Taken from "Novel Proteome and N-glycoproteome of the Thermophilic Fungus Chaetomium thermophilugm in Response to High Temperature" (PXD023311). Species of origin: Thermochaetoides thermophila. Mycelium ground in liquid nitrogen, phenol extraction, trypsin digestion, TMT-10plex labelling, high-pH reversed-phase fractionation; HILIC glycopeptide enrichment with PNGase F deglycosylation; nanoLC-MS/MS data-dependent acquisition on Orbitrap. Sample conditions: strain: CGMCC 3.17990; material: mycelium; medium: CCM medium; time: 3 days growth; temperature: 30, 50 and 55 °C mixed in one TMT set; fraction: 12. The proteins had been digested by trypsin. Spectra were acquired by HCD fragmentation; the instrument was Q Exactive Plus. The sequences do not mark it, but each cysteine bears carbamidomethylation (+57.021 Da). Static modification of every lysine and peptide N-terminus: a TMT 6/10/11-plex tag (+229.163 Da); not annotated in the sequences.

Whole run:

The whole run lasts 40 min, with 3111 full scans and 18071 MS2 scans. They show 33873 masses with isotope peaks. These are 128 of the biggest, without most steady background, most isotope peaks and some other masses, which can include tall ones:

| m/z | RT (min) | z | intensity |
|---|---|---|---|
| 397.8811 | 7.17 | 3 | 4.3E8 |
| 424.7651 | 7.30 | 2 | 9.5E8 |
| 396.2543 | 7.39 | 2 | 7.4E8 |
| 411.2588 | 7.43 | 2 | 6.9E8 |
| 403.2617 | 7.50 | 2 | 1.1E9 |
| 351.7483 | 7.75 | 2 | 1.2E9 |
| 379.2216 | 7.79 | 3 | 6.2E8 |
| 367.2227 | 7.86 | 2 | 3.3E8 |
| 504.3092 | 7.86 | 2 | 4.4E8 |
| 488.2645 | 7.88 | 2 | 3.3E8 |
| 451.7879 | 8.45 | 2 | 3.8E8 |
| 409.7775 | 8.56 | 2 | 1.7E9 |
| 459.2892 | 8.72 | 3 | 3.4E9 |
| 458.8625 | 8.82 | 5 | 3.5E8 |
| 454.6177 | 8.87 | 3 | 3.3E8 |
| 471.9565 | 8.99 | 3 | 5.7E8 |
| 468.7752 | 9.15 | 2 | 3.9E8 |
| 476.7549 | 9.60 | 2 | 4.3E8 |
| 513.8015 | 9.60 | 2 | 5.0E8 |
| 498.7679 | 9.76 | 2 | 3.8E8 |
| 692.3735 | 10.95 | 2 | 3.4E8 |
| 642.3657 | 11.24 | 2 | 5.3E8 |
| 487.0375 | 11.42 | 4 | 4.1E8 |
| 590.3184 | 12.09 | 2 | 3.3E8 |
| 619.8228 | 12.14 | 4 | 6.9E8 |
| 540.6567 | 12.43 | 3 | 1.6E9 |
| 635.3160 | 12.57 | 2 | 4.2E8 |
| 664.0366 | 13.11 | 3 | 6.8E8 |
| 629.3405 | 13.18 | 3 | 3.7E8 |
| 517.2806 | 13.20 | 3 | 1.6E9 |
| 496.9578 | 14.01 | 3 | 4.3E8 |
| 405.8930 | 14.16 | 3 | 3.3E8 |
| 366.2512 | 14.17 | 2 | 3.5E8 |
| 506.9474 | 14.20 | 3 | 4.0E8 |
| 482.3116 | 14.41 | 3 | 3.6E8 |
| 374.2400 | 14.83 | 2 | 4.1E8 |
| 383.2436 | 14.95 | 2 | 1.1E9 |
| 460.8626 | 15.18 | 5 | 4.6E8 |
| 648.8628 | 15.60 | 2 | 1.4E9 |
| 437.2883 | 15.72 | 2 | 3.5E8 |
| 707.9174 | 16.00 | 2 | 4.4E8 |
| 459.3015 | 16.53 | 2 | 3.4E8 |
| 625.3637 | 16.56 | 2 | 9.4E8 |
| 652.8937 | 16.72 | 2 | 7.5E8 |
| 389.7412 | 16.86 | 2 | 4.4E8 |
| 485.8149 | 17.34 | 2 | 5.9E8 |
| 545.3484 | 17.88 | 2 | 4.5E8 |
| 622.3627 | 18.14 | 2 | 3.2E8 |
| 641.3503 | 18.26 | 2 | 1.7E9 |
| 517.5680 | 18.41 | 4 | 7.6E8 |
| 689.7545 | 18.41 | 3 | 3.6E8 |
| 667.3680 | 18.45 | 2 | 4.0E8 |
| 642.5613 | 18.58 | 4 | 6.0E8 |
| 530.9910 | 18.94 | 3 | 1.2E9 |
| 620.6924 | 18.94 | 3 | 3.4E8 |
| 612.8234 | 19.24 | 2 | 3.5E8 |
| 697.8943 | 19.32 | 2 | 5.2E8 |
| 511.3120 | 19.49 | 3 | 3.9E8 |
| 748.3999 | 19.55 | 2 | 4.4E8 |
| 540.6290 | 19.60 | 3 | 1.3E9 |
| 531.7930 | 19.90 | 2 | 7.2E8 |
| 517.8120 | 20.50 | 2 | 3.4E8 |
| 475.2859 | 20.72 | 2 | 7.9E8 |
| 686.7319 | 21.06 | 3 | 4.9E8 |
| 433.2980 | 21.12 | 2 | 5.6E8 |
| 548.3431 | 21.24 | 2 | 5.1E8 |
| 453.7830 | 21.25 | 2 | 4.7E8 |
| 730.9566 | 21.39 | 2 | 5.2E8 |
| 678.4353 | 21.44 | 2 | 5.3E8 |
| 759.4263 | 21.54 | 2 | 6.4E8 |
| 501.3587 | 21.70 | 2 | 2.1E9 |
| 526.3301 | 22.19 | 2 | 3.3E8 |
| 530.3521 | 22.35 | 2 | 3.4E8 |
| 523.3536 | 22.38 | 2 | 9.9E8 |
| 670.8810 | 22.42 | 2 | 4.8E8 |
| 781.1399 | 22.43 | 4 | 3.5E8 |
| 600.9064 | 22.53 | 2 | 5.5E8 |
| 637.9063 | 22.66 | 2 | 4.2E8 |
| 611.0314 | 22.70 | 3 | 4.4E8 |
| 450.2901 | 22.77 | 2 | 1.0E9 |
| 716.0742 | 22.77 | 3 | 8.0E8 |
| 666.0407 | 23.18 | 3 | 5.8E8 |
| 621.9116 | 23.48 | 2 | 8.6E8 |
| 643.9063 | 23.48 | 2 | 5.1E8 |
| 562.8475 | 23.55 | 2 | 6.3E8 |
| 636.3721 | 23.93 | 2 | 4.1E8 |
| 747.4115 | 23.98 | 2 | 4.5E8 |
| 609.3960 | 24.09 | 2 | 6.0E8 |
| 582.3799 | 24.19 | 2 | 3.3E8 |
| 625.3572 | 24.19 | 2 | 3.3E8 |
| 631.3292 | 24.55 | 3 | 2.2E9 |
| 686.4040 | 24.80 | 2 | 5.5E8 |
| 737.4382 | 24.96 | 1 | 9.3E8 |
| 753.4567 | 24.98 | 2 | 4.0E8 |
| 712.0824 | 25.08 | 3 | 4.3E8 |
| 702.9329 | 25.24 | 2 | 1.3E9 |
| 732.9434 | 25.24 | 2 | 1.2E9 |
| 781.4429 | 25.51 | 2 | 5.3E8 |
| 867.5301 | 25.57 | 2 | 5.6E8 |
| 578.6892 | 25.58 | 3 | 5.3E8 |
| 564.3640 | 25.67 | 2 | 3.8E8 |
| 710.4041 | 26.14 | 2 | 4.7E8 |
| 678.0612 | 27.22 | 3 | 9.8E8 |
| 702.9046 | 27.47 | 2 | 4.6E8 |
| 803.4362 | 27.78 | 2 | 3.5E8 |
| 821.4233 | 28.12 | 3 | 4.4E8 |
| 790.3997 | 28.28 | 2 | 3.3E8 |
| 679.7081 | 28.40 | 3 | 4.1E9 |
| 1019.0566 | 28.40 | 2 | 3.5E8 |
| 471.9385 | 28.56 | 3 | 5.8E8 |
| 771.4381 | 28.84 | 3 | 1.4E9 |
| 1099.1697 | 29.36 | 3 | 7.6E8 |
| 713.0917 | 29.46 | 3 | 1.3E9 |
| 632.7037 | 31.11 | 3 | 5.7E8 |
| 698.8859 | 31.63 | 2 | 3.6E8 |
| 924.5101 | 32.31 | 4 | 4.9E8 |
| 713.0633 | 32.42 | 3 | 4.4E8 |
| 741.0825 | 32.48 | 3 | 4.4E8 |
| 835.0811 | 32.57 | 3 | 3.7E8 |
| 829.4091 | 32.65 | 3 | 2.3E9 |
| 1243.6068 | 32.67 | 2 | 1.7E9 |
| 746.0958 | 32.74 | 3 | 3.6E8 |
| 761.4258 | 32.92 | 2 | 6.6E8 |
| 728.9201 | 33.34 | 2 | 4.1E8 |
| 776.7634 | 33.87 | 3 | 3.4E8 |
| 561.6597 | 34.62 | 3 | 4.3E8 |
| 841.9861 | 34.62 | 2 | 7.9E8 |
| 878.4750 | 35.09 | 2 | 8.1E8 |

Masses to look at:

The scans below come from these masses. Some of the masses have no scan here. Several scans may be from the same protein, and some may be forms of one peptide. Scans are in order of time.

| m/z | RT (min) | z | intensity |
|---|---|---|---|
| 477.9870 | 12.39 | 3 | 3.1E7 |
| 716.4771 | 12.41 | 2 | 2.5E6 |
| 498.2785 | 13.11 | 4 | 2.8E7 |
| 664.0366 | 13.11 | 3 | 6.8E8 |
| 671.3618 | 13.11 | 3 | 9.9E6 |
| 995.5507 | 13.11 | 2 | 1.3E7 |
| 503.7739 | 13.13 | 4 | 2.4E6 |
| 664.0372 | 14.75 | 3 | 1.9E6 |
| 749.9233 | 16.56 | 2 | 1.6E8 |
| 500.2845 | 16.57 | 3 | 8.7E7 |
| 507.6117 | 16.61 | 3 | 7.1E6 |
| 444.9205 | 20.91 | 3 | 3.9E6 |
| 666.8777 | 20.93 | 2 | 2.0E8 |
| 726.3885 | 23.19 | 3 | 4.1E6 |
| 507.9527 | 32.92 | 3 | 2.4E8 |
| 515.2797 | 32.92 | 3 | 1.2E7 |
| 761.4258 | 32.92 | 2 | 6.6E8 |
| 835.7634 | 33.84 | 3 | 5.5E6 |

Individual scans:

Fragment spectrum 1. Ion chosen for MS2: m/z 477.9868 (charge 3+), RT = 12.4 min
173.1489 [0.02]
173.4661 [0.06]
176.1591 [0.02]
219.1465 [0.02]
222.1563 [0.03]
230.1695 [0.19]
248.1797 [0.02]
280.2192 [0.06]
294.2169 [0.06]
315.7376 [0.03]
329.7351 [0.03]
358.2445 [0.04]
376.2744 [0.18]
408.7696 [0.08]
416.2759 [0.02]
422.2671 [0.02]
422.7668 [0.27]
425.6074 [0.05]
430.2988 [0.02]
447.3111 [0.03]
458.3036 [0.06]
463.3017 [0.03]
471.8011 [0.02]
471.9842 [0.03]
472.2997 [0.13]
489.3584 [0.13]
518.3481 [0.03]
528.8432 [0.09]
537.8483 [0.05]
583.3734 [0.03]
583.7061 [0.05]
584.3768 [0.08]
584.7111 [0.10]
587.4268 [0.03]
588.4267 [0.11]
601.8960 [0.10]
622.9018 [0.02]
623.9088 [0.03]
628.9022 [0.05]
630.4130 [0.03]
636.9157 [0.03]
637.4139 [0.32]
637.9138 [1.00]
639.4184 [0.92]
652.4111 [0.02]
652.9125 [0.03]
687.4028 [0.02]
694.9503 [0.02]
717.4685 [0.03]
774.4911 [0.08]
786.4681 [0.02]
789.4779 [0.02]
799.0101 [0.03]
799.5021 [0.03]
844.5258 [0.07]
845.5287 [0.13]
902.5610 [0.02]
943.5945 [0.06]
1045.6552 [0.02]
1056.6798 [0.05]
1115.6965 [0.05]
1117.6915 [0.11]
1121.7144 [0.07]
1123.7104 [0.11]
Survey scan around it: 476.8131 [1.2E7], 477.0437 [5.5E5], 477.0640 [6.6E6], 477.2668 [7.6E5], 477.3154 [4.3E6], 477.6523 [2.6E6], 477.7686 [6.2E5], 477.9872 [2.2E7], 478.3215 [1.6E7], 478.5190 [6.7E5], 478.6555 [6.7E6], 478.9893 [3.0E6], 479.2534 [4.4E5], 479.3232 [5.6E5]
Ion assignments:
230.17	cleaved tag
294.22	b1++
329.74	b2++
358.24	b3++
376.27	y1
422.77	b4++
471.98	precursor-H2O+++
472.30	b5++
489.36	y2
528.84	b6++
587.43	b1
588.43	y3
717.47	y4
774.49	y5
844.53	b4
845.53	y6
943.59	b5
1056.68	b6
Leading candidate: KAGEVIK
Confidence: firm

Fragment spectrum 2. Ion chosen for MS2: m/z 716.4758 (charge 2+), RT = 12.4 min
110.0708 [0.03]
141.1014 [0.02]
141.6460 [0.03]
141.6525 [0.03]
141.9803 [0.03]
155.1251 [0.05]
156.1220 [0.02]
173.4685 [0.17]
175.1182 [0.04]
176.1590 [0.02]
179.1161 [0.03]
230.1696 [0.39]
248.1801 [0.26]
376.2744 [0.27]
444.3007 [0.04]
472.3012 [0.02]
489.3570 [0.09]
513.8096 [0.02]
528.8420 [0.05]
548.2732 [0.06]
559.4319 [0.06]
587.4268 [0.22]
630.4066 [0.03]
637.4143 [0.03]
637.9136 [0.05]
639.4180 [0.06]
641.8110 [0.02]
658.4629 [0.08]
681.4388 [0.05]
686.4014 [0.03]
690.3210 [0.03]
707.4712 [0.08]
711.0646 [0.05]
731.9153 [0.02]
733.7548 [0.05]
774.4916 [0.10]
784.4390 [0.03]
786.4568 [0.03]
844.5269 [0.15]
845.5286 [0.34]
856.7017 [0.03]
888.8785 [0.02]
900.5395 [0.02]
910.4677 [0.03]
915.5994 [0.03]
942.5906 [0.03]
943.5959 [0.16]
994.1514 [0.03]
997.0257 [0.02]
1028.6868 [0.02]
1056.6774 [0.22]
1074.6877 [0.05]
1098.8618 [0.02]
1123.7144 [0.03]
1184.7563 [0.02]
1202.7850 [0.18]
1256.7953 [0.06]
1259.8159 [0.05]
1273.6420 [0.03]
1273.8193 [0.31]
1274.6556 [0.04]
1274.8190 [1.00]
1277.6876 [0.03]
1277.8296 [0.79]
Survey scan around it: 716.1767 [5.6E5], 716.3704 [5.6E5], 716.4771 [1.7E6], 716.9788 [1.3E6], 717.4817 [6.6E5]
The same neutral mass as scan 1, in a different charge state and at about the same time. Recurring here: that scan's b5, b5++, b6, b6++, y1, y2, y5 and y6.
Ion assignments:
230.17	cleaved tag
376.27	y1
472.30	b5++
489.36	y2
528.84	b6++
559.43	a1
587.43	b1
658.46	b2
707.47	precursor-H2O++
774.49	y5
844.53	b4
845.53	y6
915.60	a5
943.60	b5
1028.69	a6
1056.68	b6
Leading candidate: KAGEVIK
Confidence: good

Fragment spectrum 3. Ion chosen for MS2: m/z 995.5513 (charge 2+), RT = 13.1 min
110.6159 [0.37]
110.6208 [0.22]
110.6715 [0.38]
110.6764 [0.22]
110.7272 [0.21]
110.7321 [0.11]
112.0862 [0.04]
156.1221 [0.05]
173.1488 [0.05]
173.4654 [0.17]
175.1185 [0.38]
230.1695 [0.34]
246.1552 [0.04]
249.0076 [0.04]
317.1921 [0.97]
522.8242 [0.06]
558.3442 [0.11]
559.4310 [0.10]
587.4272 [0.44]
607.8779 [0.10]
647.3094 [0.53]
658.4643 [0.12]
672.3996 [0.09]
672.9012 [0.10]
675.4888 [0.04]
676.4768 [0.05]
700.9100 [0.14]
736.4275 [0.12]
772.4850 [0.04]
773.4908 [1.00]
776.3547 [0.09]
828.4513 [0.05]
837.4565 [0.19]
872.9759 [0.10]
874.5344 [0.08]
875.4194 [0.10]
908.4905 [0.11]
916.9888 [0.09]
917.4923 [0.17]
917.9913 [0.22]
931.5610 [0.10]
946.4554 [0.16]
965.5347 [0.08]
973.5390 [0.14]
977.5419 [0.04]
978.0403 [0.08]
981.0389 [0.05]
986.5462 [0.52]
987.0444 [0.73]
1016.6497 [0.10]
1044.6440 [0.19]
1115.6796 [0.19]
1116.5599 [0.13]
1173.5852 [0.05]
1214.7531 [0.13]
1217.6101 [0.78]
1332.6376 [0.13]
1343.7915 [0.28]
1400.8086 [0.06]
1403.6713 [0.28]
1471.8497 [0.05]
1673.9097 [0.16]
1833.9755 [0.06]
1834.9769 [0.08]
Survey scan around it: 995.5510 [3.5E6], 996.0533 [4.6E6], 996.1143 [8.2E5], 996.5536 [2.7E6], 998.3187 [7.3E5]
Ion assignments:
112.09	imm(R-NH3)
175.12	y1
230.17	cleaved tag
246.16	y2
317.19	y3
559.43	a1
587.43	b1
607.88	b8++
647.31	y7
658.46	b2
672.40	b9++
672.90	b9++ isotope
700.91	b10++
736.43	b11++
773.49	b3
776.35	y8
828.45	b13-H2O++
837.46	b13++
872.98	b14++
874.53	b4
875.42	y9
908.49	b15++
931.56	b5
946.46	y10
986.55	precursor-H2O++
987.04	precursor-NH3++
1016.65	a6
1044.64	b6
1115.68	b7
1116.56	y12
1214.75	b8
1217.61	y13
1332.64	y14
1343.79	b9
1400.81	b10
1403.67	y15
1471.85	b11
1673.91	b13
Leading candidate: KADTGIAVEGASDAAR
Confidence: firm

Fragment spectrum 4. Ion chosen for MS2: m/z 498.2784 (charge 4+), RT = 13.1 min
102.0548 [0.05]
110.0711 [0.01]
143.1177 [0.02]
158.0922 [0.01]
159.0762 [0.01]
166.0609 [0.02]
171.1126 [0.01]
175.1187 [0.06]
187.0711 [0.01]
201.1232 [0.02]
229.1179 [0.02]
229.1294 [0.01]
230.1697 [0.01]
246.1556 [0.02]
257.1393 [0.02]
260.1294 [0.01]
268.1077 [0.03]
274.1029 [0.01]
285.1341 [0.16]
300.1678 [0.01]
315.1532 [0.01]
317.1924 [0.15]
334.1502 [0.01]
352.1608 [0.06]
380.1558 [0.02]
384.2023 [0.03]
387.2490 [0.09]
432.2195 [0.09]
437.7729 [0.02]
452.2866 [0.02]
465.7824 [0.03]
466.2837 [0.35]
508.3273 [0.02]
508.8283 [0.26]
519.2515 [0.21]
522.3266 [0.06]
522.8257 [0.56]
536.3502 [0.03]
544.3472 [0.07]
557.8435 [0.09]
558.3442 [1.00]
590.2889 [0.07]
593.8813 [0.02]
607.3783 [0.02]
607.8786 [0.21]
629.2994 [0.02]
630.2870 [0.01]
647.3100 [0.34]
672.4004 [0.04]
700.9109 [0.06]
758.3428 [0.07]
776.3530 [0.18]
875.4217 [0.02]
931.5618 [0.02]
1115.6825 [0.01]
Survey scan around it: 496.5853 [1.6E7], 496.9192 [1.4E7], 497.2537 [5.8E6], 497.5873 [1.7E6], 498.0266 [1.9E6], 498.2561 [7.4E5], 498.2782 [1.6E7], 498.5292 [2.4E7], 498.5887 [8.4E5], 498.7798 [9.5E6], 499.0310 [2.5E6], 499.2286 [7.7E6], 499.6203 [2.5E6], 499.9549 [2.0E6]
The same neutral mass as scan 3, in a different charge state and at about the same time. Shared peaks include that scan's b9++, b10++, y1, y2, y3, y7, y8 and y9.
Ion assignments:
102.05	imm(E)
143.12	internal GI-CO
158.09	y1-NH3
159.08	internal TG
171.11	internal GI
175.12	y1
187.07	internal AD
201.12	internal VE-CO
229.12	internal VE
229.13	y2-NH3
230.17	cleaved tag
246.16	y2
260.13	y5++
274.10	internal DTG
300.17	y3-NH3
315.15	y7-H2O++
317.19	y3
387.25	b3++
432.22	y4
437.77	b4++
466.28	b5++
519.25	y5
522.83	b6++
558.34	b7++
590.29	y6
607.88	b8++
629.30	y7-H2O
630.29	y7-NH3
647.31	y7
672.40	b9++
700.91	b10++
758.34	y8-H2O
776.35	y8
875.42	y9
931.56	b5
1115.68	b7
Leading candidate: KADTGIAVEGASDAAR
Confidence: firm

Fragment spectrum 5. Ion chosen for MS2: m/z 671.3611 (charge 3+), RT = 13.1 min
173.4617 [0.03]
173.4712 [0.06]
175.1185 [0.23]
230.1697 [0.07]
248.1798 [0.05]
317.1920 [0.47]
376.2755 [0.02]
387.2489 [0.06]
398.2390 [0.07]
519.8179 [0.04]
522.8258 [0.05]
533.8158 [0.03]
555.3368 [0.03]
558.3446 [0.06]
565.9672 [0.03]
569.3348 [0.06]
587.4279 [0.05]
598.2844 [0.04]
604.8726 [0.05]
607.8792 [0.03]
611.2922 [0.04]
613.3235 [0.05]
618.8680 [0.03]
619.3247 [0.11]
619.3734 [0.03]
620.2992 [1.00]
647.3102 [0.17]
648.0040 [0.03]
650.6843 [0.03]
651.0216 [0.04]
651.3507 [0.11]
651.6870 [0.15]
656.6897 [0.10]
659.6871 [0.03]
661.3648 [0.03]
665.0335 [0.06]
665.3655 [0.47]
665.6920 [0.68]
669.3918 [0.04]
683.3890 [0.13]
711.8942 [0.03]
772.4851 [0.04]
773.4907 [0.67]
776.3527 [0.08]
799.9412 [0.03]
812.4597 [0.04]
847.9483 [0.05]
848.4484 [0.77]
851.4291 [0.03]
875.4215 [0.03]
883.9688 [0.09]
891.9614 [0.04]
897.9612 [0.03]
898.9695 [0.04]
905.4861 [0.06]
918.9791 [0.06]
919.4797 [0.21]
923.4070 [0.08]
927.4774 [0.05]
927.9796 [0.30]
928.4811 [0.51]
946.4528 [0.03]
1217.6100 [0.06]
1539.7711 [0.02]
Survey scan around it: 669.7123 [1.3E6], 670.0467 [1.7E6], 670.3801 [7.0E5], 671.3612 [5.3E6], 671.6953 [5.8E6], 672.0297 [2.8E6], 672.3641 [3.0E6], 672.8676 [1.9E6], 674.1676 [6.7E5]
Relative to scan 3, the neutral mass is about 21.97 Da heavier. Recurring here: scan 3's b1, y1, y3, y7, y8, y9, y10 and y13. Moved by the same mass, divided by the ion's charge: that scan's b8++ to 618.87, b9++ to 683.39, b10++ to 711.89, b13++ to 848.45, b14++ to 883.97.
Ion assignments:
175.12	y1
230.17	cleaved tag
317.19	y3
398.24	b3++
533.82	b6++
569.33	b7++
587.43	b1
618.87	b8++
619.37	b8++ isotope
647.31	y7
665.37	precursor-H2O+++
665.69	precursor-NH3+++
683.39	b9++
711.89	b10++
776.35	y8
848.45	b13++
875.42	y9
883.97	b14++
919.48	b15++
946.45	y10
1217.61	y13
Leading candidate: KADTGIAVEGASDAAR with a sodium ion in place of a proton (+21.982 Da); the site is not settled
Confidence: good

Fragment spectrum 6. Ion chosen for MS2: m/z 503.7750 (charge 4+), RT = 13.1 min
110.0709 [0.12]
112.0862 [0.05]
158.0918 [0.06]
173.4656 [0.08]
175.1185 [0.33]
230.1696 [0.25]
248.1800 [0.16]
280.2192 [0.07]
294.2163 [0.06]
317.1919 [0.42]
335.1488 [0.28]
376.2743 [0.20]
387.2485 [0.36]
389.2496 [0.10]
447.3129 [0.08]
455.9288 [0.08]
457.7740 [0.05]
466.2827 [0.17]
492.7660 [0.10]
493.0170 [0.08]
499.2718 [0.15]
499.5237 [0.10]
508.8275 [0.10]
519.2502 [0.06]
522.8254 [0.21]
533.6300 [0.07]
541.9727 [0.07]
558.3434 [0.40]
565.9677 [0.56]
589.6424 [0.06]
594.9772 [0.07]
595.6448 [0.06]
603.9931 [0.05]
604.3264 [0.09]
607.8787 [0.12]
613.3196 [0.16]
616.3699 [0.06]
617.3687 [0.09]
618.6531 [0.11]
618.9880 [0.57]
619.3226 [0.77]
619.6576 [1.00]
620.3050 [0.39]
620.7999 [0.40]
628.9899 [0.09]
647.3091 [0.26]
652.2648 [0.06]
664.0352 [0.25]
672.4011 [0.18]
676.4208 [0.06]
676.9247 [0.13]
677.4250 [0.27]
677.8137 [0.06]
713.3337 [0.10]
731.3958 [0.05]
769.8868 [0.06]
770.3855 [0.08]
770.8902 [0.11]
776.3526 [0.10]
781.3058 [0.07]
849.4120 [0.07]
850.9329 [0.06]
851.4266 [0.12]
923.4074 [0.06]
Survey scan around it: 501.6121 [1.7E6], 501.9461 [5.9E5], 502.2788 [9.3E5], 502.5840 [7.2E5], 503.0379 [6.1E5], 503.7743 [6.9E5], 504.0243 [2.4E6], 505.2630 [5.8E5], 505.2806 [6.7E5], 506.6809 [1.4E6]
Same neutral mass as scan 5, in a different charge state and at about the same time. A modification may sit on another residue here, which would move the fragments between the two sites. The peaks in common include that scan's y1, y3 and y7.
Ion assignments:
112.09	imm(R-NH3)
158.09	y1-NH3
175.12	y1
230.17	cleaved tag
294.22	b1++
317.19	y3
387.25	b3++
457.77	b5-NH3++
466.28	b5++
499.27	precursor-H2O++++
499.52	precursor-H2O++++ isotope
519.25	y5
522.83	b6++
558.34	b7++
607.88	b8++
620.31	y13++
647.31	y7
677.81	y14++
713.33	y15++
781.31	y8-NH3
Leading candidate: KADTGIAVEGASDAAR and a sodium ion in place of a proton (+21.982 Da), position not fixed by the fragments
Confidence: good

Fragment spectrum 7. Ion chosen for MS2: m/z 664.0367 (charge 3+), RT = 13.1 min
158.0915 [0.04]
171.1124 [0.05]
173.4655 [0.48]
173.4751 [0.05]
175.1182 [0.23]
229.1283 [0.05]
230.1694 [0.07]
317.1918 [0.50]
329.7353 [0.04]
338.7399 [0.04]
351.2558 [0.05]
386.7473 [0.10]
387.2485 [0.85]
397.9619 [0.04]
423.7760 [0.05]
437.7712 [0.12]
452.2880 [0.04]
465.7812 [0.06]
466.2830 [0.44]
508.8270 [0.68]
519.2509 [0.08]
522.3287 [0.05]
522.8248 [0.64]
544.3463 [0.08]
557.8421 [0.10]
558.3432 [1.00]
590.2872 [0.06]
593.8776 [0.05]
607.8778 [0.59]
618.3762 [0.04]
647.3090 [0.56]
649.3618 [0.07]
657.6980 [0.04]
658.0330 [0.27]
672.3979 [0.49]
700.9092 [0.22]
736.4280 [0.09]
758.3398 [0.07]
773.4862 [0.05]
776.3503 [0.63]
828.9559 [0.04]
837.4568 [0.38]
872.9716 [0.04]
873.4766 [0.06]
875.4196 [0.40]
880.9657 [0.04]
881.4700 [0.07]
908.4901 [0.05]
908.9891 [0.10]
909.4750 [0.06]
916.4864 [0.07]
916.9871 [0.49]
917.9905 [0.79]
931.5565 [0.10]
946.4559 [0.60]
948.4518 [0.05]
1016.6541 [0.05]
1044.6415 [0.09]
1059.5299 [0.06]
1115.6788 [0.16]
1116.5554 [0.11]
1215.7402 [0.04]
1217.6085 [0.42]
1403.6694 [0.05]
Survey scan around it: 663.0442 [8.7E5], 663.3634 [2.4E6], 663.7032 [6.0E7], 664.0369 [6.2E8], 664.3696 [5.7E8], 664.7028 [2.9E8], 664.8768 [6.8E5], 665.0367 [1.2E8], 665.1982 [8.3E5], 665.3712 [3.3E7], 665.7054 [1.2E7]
The same neutral mass as scan 3, in a different charge state and at about the same time. Shared peaks include that scan's y3, y7, y8, y9, y10, y12, y13 and y15.
Ion assignments:
158.09	y1-NH3
171.11	internal GI
175.12	y1
229.13	y2-NH3
230.17	cleaved tag
317.19	y3
329.74	b2++
387.25	b3++
437.77	b4++
466.28	b5++
519.25	y5
522.82	b6++
558.34	b7++
590.29	y6
607.88	b8++
647.31	y7
658.03	precursor-H2O+++
672.40	b9++
700.91	b10++
736.43	b11++
758.34	y8-H2O
773.49	b3
776.35	y8
837.46	b13++
872.97	b14++
873.48	b14++ isotope
875.42	y9
908.49	b15++
908.99	b15++ isotope
931.56	b5
946.46	y10
1016.65	a6
1044.64	b6
1059.53	y11
1115.68	b7
1116.56	y12
1217.61	y13
1403.67	y15
Leading candidate: KADTGIAVEGASDAAR
Confidence: firm

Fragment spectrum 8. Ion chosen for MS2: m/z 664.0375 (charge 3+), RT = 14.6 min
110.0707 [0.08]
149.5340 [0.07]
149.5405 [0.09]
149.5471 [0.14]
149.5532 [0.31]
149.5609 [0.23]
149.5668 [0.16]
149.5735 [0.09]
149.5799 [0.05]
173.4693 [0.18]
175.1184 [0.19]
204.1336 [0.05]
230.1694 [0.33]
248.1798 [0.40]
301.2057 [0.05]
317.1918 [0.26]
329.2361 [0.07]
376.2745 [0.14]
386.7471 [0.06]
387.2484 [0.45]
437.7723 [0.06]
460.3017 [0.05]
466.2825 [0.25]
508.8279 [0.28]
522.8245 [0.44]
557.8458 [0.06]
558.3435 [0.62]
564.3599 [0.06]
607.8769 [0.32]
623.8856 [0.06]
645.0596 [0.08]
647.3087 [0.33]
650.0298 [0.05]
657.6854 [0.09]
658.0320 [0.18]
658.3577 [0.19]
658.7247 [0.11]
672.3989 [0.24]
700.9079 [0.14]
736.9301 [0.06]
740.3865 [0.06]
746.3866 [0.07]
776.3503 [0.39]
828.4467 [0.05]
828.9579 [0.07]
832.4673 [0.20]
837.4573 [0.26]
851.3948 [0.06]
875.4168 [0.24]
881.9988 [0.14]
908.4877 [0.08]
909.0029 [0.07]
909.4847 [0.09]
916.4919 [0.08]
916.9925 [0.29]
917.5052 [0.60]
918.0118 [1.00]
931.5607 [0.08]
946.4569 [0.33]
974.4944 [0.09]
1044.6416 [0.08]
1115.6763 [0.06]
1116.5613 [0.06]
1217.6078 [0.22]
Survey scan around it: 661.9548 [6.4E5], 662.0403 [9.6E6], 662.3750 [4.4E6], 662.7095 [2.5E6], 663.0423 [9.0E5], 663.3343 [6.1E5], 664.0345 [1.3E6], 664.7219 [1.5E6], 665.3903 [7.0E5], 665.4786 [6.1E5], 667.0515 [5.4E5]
Same precursor as scan 7. Recurring here: scan 7's y1, y3, y7, y8, y9, y10, y12 and y13.
Ion assignments:
175.12	y1
230.17	cleaved tag
317.19	y3
387.25	b3++
437.77	b4++
466.28	b5++
522.82	b6++
558.34	b7++
607.88	b8++
647.31	y7
658.03	precursor-H2O+++
658.36	precursor-NH3+++
672.40	b9++
700.91	b10++
776.35	y8
828.45	b13-H2O++
837.46	b13++
875.42	y9
908.49	b15++
931.56	b5
946.46	y10
1044.64	b6
1115.68	b7
1116.56	y12
1217.61	y13
Leading candidate: KADTGIAVEGASDAAR
Confidence: firm

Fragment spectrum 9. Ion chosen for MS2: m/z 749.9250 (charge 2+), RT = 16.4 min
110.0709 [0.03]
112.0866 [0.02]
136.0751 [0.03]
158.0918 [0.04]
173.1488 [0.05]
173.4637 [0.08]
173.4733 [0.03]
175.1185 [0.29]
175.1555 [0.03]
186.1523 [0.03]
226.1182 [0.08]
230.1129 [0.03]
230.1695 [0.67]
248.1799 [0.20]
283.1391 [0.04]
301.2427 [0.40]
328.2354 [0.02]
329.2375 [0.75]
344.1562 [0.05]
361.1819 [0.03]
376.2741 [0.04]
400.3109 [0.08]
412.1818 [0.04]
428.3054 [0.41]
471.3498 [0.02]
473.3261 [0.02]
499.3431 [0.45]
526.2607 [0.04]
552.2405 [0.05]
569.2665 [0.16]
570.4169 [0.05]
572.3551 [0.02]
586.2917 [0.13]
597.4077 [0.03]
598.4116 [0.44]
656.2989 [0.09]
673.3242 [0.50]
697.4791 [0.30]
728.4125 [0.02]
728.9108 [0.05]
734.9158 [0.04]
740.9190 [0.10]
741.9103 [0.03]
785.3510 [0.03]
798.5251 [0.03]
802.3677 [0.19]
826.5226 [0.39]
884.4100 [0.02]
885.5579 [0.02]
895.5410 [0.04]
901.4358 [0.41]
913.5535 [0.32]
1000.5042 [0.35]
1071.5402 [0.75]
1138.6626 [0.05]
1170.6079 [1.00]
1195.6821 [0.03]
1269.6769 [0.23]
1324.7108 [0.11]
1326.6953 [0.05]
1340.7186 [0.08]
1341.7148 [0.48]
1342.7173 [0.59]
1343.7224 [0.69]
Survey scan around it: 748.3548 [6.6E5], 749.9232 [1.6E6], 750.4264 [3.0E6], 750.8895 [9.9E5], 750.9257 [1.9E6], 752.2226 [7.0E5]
Ion assignments:
112.09	imm(R-NH3)
158.09	y1-NH3
175.12	y1
226.12	internal PQ
230.17	cleaved tag
283.14	internal PQG
301.24	a1
329.24	b1
344.16	y3-NH3
361.18	y3
400.31	a2
412.18	internal PQGE
428.31	b2
471.35	a3
499.34	b3
569.27	y5-NH3
570.42	a4
586.29	y5
598.41	b4
656.30	y6-NH3
673.32	y6
697.48	b5
740.92	precursor-H2O++
798.53	a6
802.37	y7
826.52	b6
884.41	y8-NH3
885.56	a7
895.54	b7-H2O
901.44	y8
913.55	b7
1000.50	y9
1071.54	y10
1138.66	b9
1170.61	y11
1195.68	b10
Leading candidate: VVAVVESPQGER
Confidence: firm

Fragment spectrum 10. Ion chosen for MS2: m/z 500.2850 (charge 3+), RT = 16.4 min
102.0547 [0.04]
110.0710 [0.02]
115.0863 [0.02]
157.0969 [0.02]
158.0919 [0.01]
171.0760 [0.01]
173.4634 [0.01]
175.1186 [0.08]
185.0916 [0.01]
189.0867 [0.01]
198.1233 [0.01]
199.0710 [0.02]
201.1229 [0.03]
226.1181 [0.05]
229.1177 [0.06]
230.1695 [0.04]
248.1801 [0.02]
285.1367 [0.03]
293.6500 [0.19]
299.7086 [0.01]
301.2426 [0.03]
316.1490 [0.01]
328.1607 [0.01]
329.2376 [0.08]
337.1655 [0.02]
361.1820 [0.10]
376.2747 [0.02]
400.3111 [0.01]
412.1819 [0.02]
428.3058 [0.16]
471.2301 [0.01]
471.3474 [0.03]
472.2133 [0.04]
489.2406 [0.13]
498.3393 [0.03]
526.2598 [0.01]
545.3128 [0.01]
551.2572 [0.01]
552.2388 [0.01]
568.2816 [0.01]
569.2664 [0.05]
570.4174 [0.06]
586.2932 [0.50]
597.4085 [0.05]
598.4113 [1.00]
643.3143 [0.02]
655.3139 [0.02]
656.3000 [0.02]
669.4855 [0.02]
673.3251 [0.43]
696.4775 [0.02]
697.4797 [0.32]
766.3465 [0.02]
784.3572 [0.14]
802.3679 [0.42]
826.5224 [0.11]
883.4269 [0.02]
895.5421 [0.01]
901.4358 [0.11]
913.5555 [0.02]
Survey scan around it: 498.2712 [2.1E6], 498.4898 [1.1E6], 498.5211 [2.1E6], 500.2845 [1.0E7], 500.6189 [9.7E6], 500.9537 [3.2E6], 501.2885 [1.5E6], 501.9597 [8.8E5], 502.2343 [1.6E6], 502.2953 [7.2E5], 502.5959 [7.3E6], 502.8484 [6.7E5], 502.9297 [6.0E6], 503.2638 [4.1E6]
Same neutral mass as scan 9, at another charge and at about the same time. Shared peaks include that scan's b6, b7, y1, y3, y5, y6, y7 and y8.
Ion assignments:
102.05	imm(E)
157.10	internal SP-CO
158.09	y1-NH3
175.12	y1
185.09	internal SP
198.12	internal PQ-CO
201.12	internal VE-CO
226.12	internal PQ
229.12	internal VE
230.17	cleaved tag
285.14	y5-NH3++
293.65	y5++
301.24	a1
316.15	internal VES
328.16	y6-H2O++
329.24	b1
337.17	y6++
361.18	y3
400.31	a2
412.18	internal PQGE
428.31	b2
471.23	y4-H2O
471.35	a3
472.21	y4-NH3
489.24	y4
568.28	y5-H2O
569.27	y5-NH3
570.42	a4
586.29	y5
598.41	b4
655.31	y6-H2O
656.30	y6-NH3
669.49	a5
673.33	y6
697.48	b5
784.36	y7-H2O
802.37	y7
826.52	b6
883.43	y8-H2O
895.54	b7-H2O
901.44	y8
913.56	b7
Leading candidate: VVAVVESPQGER
Confidence: firm

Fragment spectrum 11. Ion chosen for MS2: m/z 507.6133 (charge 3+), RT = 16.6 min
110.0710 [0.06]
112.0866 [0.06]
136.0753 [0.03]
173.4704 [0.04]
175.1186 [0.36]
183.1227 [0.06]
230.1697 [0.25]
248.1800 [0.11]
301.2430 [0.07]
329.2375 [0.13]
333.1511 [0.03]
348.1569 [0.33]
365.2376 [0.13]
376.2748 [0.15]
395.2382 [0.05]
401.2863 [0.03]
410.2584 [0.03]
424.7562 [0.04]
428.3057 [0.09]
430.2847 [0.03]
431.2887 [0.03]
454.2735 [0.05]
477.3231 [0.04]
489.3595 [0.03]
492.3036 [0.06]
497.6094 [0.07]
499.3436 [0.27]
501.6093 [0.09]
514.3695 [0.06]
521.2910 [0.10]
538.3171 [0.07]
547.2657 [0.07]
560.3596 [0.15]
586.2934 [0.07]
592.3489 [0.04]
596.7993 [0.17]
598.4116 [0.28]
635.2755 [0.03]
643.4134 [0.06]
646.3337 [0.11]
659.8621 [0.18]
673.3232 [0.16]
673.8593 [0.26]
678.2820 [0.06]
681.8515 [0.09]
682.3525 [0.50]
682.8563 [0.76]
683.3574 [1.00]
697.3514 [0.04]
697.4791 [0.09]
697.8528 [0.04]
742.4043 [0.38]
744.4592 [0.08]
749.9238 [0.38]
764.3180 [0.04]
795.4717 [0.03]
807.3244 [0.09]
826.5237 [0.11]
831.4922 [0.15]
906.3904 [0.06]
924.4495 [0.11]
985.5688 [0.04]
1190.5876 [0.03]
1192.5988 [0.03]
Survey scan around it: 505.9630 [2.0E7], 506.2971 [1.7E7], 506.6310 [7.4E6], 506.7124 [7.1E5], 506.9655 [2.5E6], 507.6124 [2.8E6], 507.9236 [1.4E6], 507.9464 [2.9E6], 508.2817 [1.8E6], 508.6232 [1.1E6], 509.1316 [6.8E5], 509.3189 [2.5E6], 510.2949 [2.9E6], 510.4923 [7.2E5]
Compared with scan 9, this peptide measures about 21.98 Da heavier. Recurring here: that scan's b1, b2, b3, b4, b5, y1, y5 and y6. Shifted by that mass: scan 9's y11 to 1192.60.
Ion assignments:
112.09	imm(R-NH3)
175.12	y1
230.17	cleaved tag
301.24	a1
329.24	b1
428.31	b2
499.34	b3
501.61	precursor-H2O+++
547.27	y10++
586.29	y5
596.80	y11++
598.41	b4
673.32	y6
697.48	b5
807.32	y7-NH3
906.39	y8-NH3
1192.60	y11
Leading candidate: VVAVVESPQGER plus a sodium ion in place of a proton (+21.982 Da), site not determined
Confidence: good

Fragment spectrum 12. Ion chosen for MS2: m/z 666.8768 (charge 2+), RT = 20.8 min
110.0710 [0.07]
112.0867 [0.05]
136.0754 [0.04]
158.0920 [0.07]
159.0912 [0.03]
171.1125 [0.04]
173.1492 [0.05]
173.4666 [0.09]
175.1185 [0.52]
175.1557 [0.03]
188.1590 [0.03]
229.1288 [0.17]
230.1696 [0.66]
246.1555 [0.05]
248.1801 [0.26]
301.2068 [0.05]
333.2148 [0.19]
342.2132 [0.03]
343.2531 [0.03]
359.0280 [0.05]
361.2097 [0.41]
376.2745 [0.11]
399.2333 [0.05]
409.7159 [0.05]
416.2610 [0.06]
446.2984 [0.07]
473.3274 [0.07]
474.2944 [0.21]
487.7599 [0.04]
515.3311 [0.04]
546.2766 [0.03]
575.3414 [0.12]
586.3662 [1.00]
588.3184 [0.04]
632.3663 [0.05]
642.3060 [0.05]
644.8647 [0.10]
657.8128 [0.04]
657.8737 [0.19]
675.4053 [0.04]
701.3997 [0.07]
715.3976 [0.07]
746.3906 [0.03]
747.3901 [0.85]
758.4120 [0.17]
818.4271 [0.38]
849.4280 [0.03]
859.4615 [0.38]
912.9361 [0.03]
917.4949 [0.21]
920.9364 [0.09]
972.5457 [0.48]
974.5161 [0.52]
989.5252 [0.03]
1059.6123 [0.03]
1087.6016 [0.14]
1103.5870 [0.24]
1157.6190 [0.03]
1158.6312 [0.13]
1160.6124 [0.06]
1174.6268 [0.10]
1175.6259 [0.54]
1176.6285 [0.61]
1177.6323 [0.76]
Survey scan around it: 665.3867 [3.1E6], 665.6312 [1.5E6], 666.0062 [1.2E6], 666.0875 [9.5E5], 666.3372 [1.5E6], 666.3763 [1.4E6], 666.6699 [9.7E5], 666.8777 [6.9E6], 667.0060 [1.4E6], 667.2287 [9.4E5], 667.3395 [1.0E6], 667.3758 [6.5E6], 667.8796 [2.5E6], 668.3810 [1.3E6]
Ion assignments:
112.09	imm(R-NH3)
158.09	y1-NH3
171.11	internal AV
175.12	y1
229.13	y2-NH3
230.17	cleaved tag
246.16	y2
333.21	a1
342.21	y3-NH3
361.21	b1
399.23	y4-NH3
416.26	y4
446.30	a2
474.29	b2
515.33	y5
575.34	b3
586.37	y6
632.37	b4
657.87	precursor-H2O++
701.40	y7
747.39	b5
758.41	y8
818.43	b6
859.46	y9
917.49	b7
972.55	y10
974.52	b8
1059.61	a9
1087.60	b9
1158.63	b10
Leading candidate: MLTGDAVGIAR
Confidence: firm

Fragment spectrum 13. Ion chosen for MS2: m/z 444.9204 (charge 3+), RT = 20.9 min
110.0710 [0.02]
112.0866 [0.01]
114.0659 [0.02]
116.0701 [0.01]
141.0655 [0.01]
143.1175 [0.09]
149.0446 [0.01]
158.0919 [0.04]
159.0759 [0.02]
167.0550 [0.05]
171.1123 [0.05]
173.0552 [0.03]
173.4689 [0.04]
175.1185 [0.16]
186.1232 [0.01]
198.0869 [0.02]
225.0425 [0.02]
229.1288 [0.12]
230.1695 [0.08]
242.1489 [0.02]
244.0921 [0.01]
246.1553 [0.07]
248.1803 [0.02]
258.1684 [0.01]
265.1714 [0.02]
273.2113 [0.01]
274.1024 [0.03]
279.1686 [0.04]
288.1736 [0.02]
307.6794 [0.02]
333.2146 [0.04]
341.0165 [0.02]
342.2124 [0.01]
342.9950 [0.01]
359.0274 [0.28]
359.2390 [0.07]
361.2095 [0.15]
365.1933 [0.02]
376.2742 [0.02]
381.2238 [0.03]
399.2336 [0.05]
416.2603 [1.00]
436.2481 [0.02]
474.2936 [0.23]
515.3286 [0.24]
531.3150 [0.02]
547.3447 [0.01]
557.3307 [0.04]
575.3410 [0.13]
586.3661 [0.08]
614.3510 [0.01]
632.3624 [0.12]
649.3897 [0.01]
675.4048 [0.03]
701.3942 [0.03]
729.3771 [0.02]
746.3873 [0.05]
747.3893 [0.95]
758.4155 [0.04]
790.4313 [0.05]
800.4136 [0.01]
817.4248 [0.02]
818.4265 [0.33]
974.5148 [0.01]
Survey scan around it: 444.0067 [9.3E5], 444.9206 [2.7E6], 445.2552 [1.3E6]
Same neutral mass as scan 12, at another charge and at about the same time. The peaks in common include that scan's b8, y1, y2, y4, y5, y6, y7 and y8.
Ion assignments:
112.09	imm(R-NH3)
141.07	internal TG-H2O
143.12	internal AV-CO
158.09	y1-NH3
159.08	internal TG
171.11	internal AV
173.06	internal GD
175.12	y1
229.13	y2-NH3
230.17	cleaved tag
242.15	internal GIA
244.09	internal GDA
246.16	y2
258.17	y5++
274.10	internal TGD
333.21	a1
342.21	y3-NH3
359.24	y3
361.21	b1
399.23	y4-NH3
416.26	y4
474.29	b2
515.33	y5
547.34	a3
557.33	b3-H2O
575.34	b3
586.37	y6
614.35	b4-H2O
632.36	b4
701.39	y7
729.38	b5-H2O
747.39	b5
758.42	y8
790.43	a6
800.41	b6-H2O
818.43	b6
974.51	b8
Leading candidate: MLTGDAVGIAR
Confidence: firm

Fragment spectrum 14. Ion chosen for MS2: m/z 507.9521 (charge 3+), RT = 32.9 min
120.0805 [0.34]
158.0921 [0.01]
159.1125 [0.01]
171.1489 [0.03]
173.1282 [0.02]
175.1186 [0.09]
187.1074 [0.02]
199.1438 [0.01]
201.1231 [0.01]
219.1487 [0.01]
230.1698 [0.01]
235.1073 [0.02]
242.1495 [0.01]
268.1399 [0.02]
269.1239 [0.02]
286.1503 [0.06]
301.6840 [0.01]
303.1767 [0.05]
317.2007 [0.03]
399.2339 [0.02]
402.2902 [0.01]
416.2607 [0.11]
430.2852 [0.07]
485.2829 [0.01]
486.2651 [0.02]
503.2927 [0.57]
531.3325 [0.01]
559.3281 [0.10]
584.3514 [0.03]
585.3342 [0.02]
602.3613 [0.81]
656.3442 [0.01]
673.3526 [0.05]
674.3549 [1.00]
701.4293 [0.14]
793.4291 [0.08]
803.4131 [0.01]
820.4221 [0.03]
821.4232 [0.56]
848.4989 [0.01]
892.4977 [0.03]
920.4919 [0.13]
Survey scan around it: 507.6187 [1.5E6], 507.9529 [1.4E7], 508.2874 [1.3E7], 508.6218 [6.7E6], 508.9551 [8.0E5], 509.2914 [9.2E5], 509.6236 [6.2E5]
Ion assignments:
120.08	imm(F)
158.09	y1-NH3
159.11	internal VS-CO
171.15	internal VV-CO
173.13	internal SL-CO
175.12	y1
187.11	internal VS
199.14	internal VV
201.12	internal SL
230.17	cleaved tag
242.15	internal LQ
286.15	y2-NH3
301.68	y5++
303.18	y2
317.20	b1
399.23	y3-NH3
402.29	a2
416.26	y3
430.29	b2
485.28	y4-H2O
486.27	y4-NH3
503.29	y4
531.33	a3
559.33	b3
584.35	y5-H2O
585.33	y5-NH3
602.36	y5
656.34	b4-H2O
674.35	b4
701.43	y6
793.43	a5
803.41	b5-H2O
821.42	b5
848.50	y7
892.50	a6
920.49	b6
Leading candidate: SLEDFVVSLQR
Confidence: firm

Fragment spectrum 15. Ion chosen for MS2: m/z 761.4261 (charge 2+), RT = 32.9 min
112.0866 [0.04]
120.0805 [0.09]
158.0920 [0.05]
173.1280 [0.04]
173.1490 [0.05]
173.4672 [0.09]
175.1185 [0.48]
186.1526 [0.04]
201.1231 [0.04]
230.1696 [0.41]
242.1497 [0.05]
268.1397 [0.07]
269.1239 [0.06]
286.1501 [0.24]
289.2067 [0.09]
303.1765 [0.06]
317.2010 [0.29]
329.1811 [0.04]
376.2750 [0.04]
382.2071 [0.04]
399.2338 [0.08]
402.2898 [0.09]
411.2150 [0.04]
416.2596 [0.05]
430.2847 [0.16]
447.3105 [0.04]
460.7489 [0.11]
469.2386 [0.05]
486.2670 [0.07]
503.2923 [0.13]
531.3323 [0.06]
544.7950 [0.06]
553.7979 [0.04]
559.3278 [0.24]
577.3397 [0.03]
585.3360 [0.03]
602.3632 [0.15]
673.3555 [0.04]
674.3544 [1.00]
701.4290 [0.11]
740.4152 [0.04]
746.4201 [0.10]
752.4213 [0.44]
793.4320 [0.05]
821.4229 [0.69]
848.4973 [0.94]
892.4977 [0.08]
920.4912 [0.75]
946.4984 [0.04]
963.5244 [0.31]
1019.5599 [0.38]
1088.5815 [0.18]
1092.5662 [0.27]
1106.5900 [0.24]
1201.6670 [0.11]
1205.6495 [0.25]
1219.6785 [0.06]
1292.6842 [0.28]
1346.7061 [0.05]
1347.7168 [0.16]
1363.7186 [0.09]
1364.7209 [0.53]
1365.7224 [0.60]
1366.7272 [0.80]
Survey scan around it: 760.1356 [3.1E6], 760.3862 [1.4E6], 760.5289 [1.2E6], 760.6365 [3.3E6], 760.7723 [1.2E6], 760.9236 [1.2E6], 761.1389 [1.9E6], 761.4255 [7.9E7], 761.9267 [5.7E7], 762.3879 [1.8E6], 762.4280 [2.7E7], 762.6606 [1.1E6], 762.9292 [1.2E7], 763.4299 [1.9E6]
The same neutral mass as scan 14, in a different charge state and at about the same time. Recurring here: scan 14's b6, y1, y2, y3, y4, y5, y6 and y7.
Ion assignments:
112.09	imm(R-NH3)
120.08	imm(F)
158.09	y1-NH3
173.13	internal SL-CO
175.12	y1
201.12	internal SL
230.17	cleaved tag
242.15	internal LQ
286.15	y2-NH3
289.21	a1
303.18	y2
317.20	b1
329.18	internal SLQ
399.23	y3-NH3
402.29	a2
416.26	y3
430.28	b2
486.27	y4-NH3
503.29	y4
531.33	a3
559.33	b3
585.34	y5-NH3
602.36	y5
674.35	b4
701.43	y6
752.42	precursor-H2O++
793.43	a5
821.42	b5
848.50	y7
892.50	a6
920.49	b6
946.50	y8-NH3
963.52	y8
1019.56	b7
1088.58	b8-H2O
1092.57	y9
1106.59	b8
1201.67	b9-H2O
1205.65	y10
1219.68	b9
Leading candidate: SLEDFVVSLQR
Confidence: firm

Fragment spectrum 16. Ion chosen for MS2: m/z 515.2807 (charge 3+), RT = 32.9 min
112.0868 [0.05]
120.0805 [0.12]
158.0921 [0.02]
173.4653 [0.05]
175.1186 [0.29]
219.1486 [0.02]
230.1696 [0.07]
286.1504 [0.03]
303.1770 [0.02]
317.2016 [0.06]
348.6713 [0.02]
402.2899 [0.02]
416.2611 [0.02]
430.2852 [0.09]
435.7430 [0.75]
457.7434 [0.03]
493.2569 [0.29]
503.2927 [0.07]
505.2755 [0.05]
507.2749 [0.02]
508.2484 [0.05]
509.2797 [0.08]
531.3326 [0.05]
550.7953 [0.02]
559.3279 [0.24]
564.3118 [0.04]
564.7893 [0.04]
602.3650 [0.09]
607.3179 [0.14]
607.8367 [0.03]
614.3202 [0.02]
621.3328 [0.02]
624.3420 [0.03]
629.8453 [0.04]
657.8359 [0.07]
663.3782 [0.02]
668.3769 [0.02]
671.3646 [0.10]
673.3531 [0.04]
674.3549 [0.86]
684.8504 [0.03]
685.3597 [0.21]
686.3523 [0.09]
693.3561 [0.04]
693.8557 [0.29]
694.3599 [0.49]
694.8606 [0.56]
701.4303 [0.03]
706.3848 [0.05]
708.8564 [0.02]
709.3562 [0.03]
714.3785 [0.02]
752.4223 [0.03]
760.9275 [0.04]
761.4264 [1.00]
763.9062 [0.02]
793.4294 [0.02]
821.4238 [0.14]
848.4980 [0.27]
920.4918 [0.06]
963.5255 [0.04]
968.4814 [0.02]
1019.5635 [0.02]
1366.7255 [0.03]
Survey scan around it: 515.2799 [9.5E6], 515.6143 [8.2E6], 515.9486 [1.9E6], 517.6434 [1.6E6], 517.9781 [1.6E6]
Ion assignments: no ion series assigned
Leading candidate: not identified

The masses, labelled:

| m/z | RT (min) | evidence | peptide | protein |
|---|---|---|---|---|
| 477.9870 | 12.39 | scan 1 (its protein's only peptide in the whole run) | KAGEVIK | Oligosaccharyltransferase subunit-like protein (G0SCA6) (rests on one peptide) |
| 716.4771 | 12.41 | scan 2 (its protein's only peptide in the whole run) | KAGEVIK | Oligosaccharyltransferase subunit-like protein (G0SCA6) (rests on one peptide) |
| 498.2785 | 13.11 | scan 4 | KADTGIAVEGASDAAR | Plasma membrane ATPase (G0S027) |
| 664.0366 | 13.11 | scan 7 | KADTGIAVEGASDAAR | Plasma membrane ATPase (G0S027) |
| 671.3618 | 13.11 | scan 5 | KADTGIAVEGASDAAR with a sodium ion in place of a proton (+21.982 Da) (unlocalised) | Plasma membrane ATPase (G0S027) |
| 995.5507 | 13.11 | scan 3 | KADTGIAVEGASDAAR | Plasma membrane ATPase (G0S027) |
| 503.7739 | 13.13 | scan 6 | KADTGIAVEGASDAAR, carrying a sodium ion in place of a proton (+21.982 Da) at an undetermined site | Plasma membrane ATPase (G0S027) |
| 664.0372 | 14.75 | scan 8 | KADTGIAVEGASDAAR | Plasma membrane ATPase (G0S027) |
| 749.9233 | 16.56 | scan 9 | VVAVVESPQGER | Plasma membrane ATPase (G0S027) |
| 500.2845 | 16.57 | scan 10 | VVAVVESPQGER | Plasma membrane ATPase (G0S027) |
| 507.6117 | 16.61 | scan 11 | VVAVVESPQGER plus a sodium ion in place of a proton (+21.982 Da), site not determined | Plasma membrane ATPase (G0S027) |
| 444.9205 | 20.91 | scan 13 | MLTGDAVGIAR | Plasma membrane ATPase (G0S027) |
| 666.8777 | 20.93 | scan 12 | MLTGDAVGIAR | Plasma membrane ATPase (G0S027) |
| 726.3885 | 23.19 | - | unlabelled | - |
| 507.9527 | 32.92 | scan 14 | SLEDFVVSLQR | Plasma membrane ATPase (G0S027) |
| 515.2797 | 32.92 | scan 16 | unlabelled | - |
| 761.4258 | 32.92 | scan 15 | SLEDFVVSLQR | Plasma membrane ATPase (G0S027) |
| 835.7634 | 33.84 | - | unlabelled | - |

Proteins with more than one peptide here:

- Scans 3, 4, 5, 6, 7, 8, 9, 10, 11, 12, 13, 14 and 15: 4 peptides of Plasma membrane ATPase (CTHT_0008510, G0S027, Chaetomium thermophilum). These scans cover residues 455-466, 553-563, 641-656 and 898-908 of its 917 residues.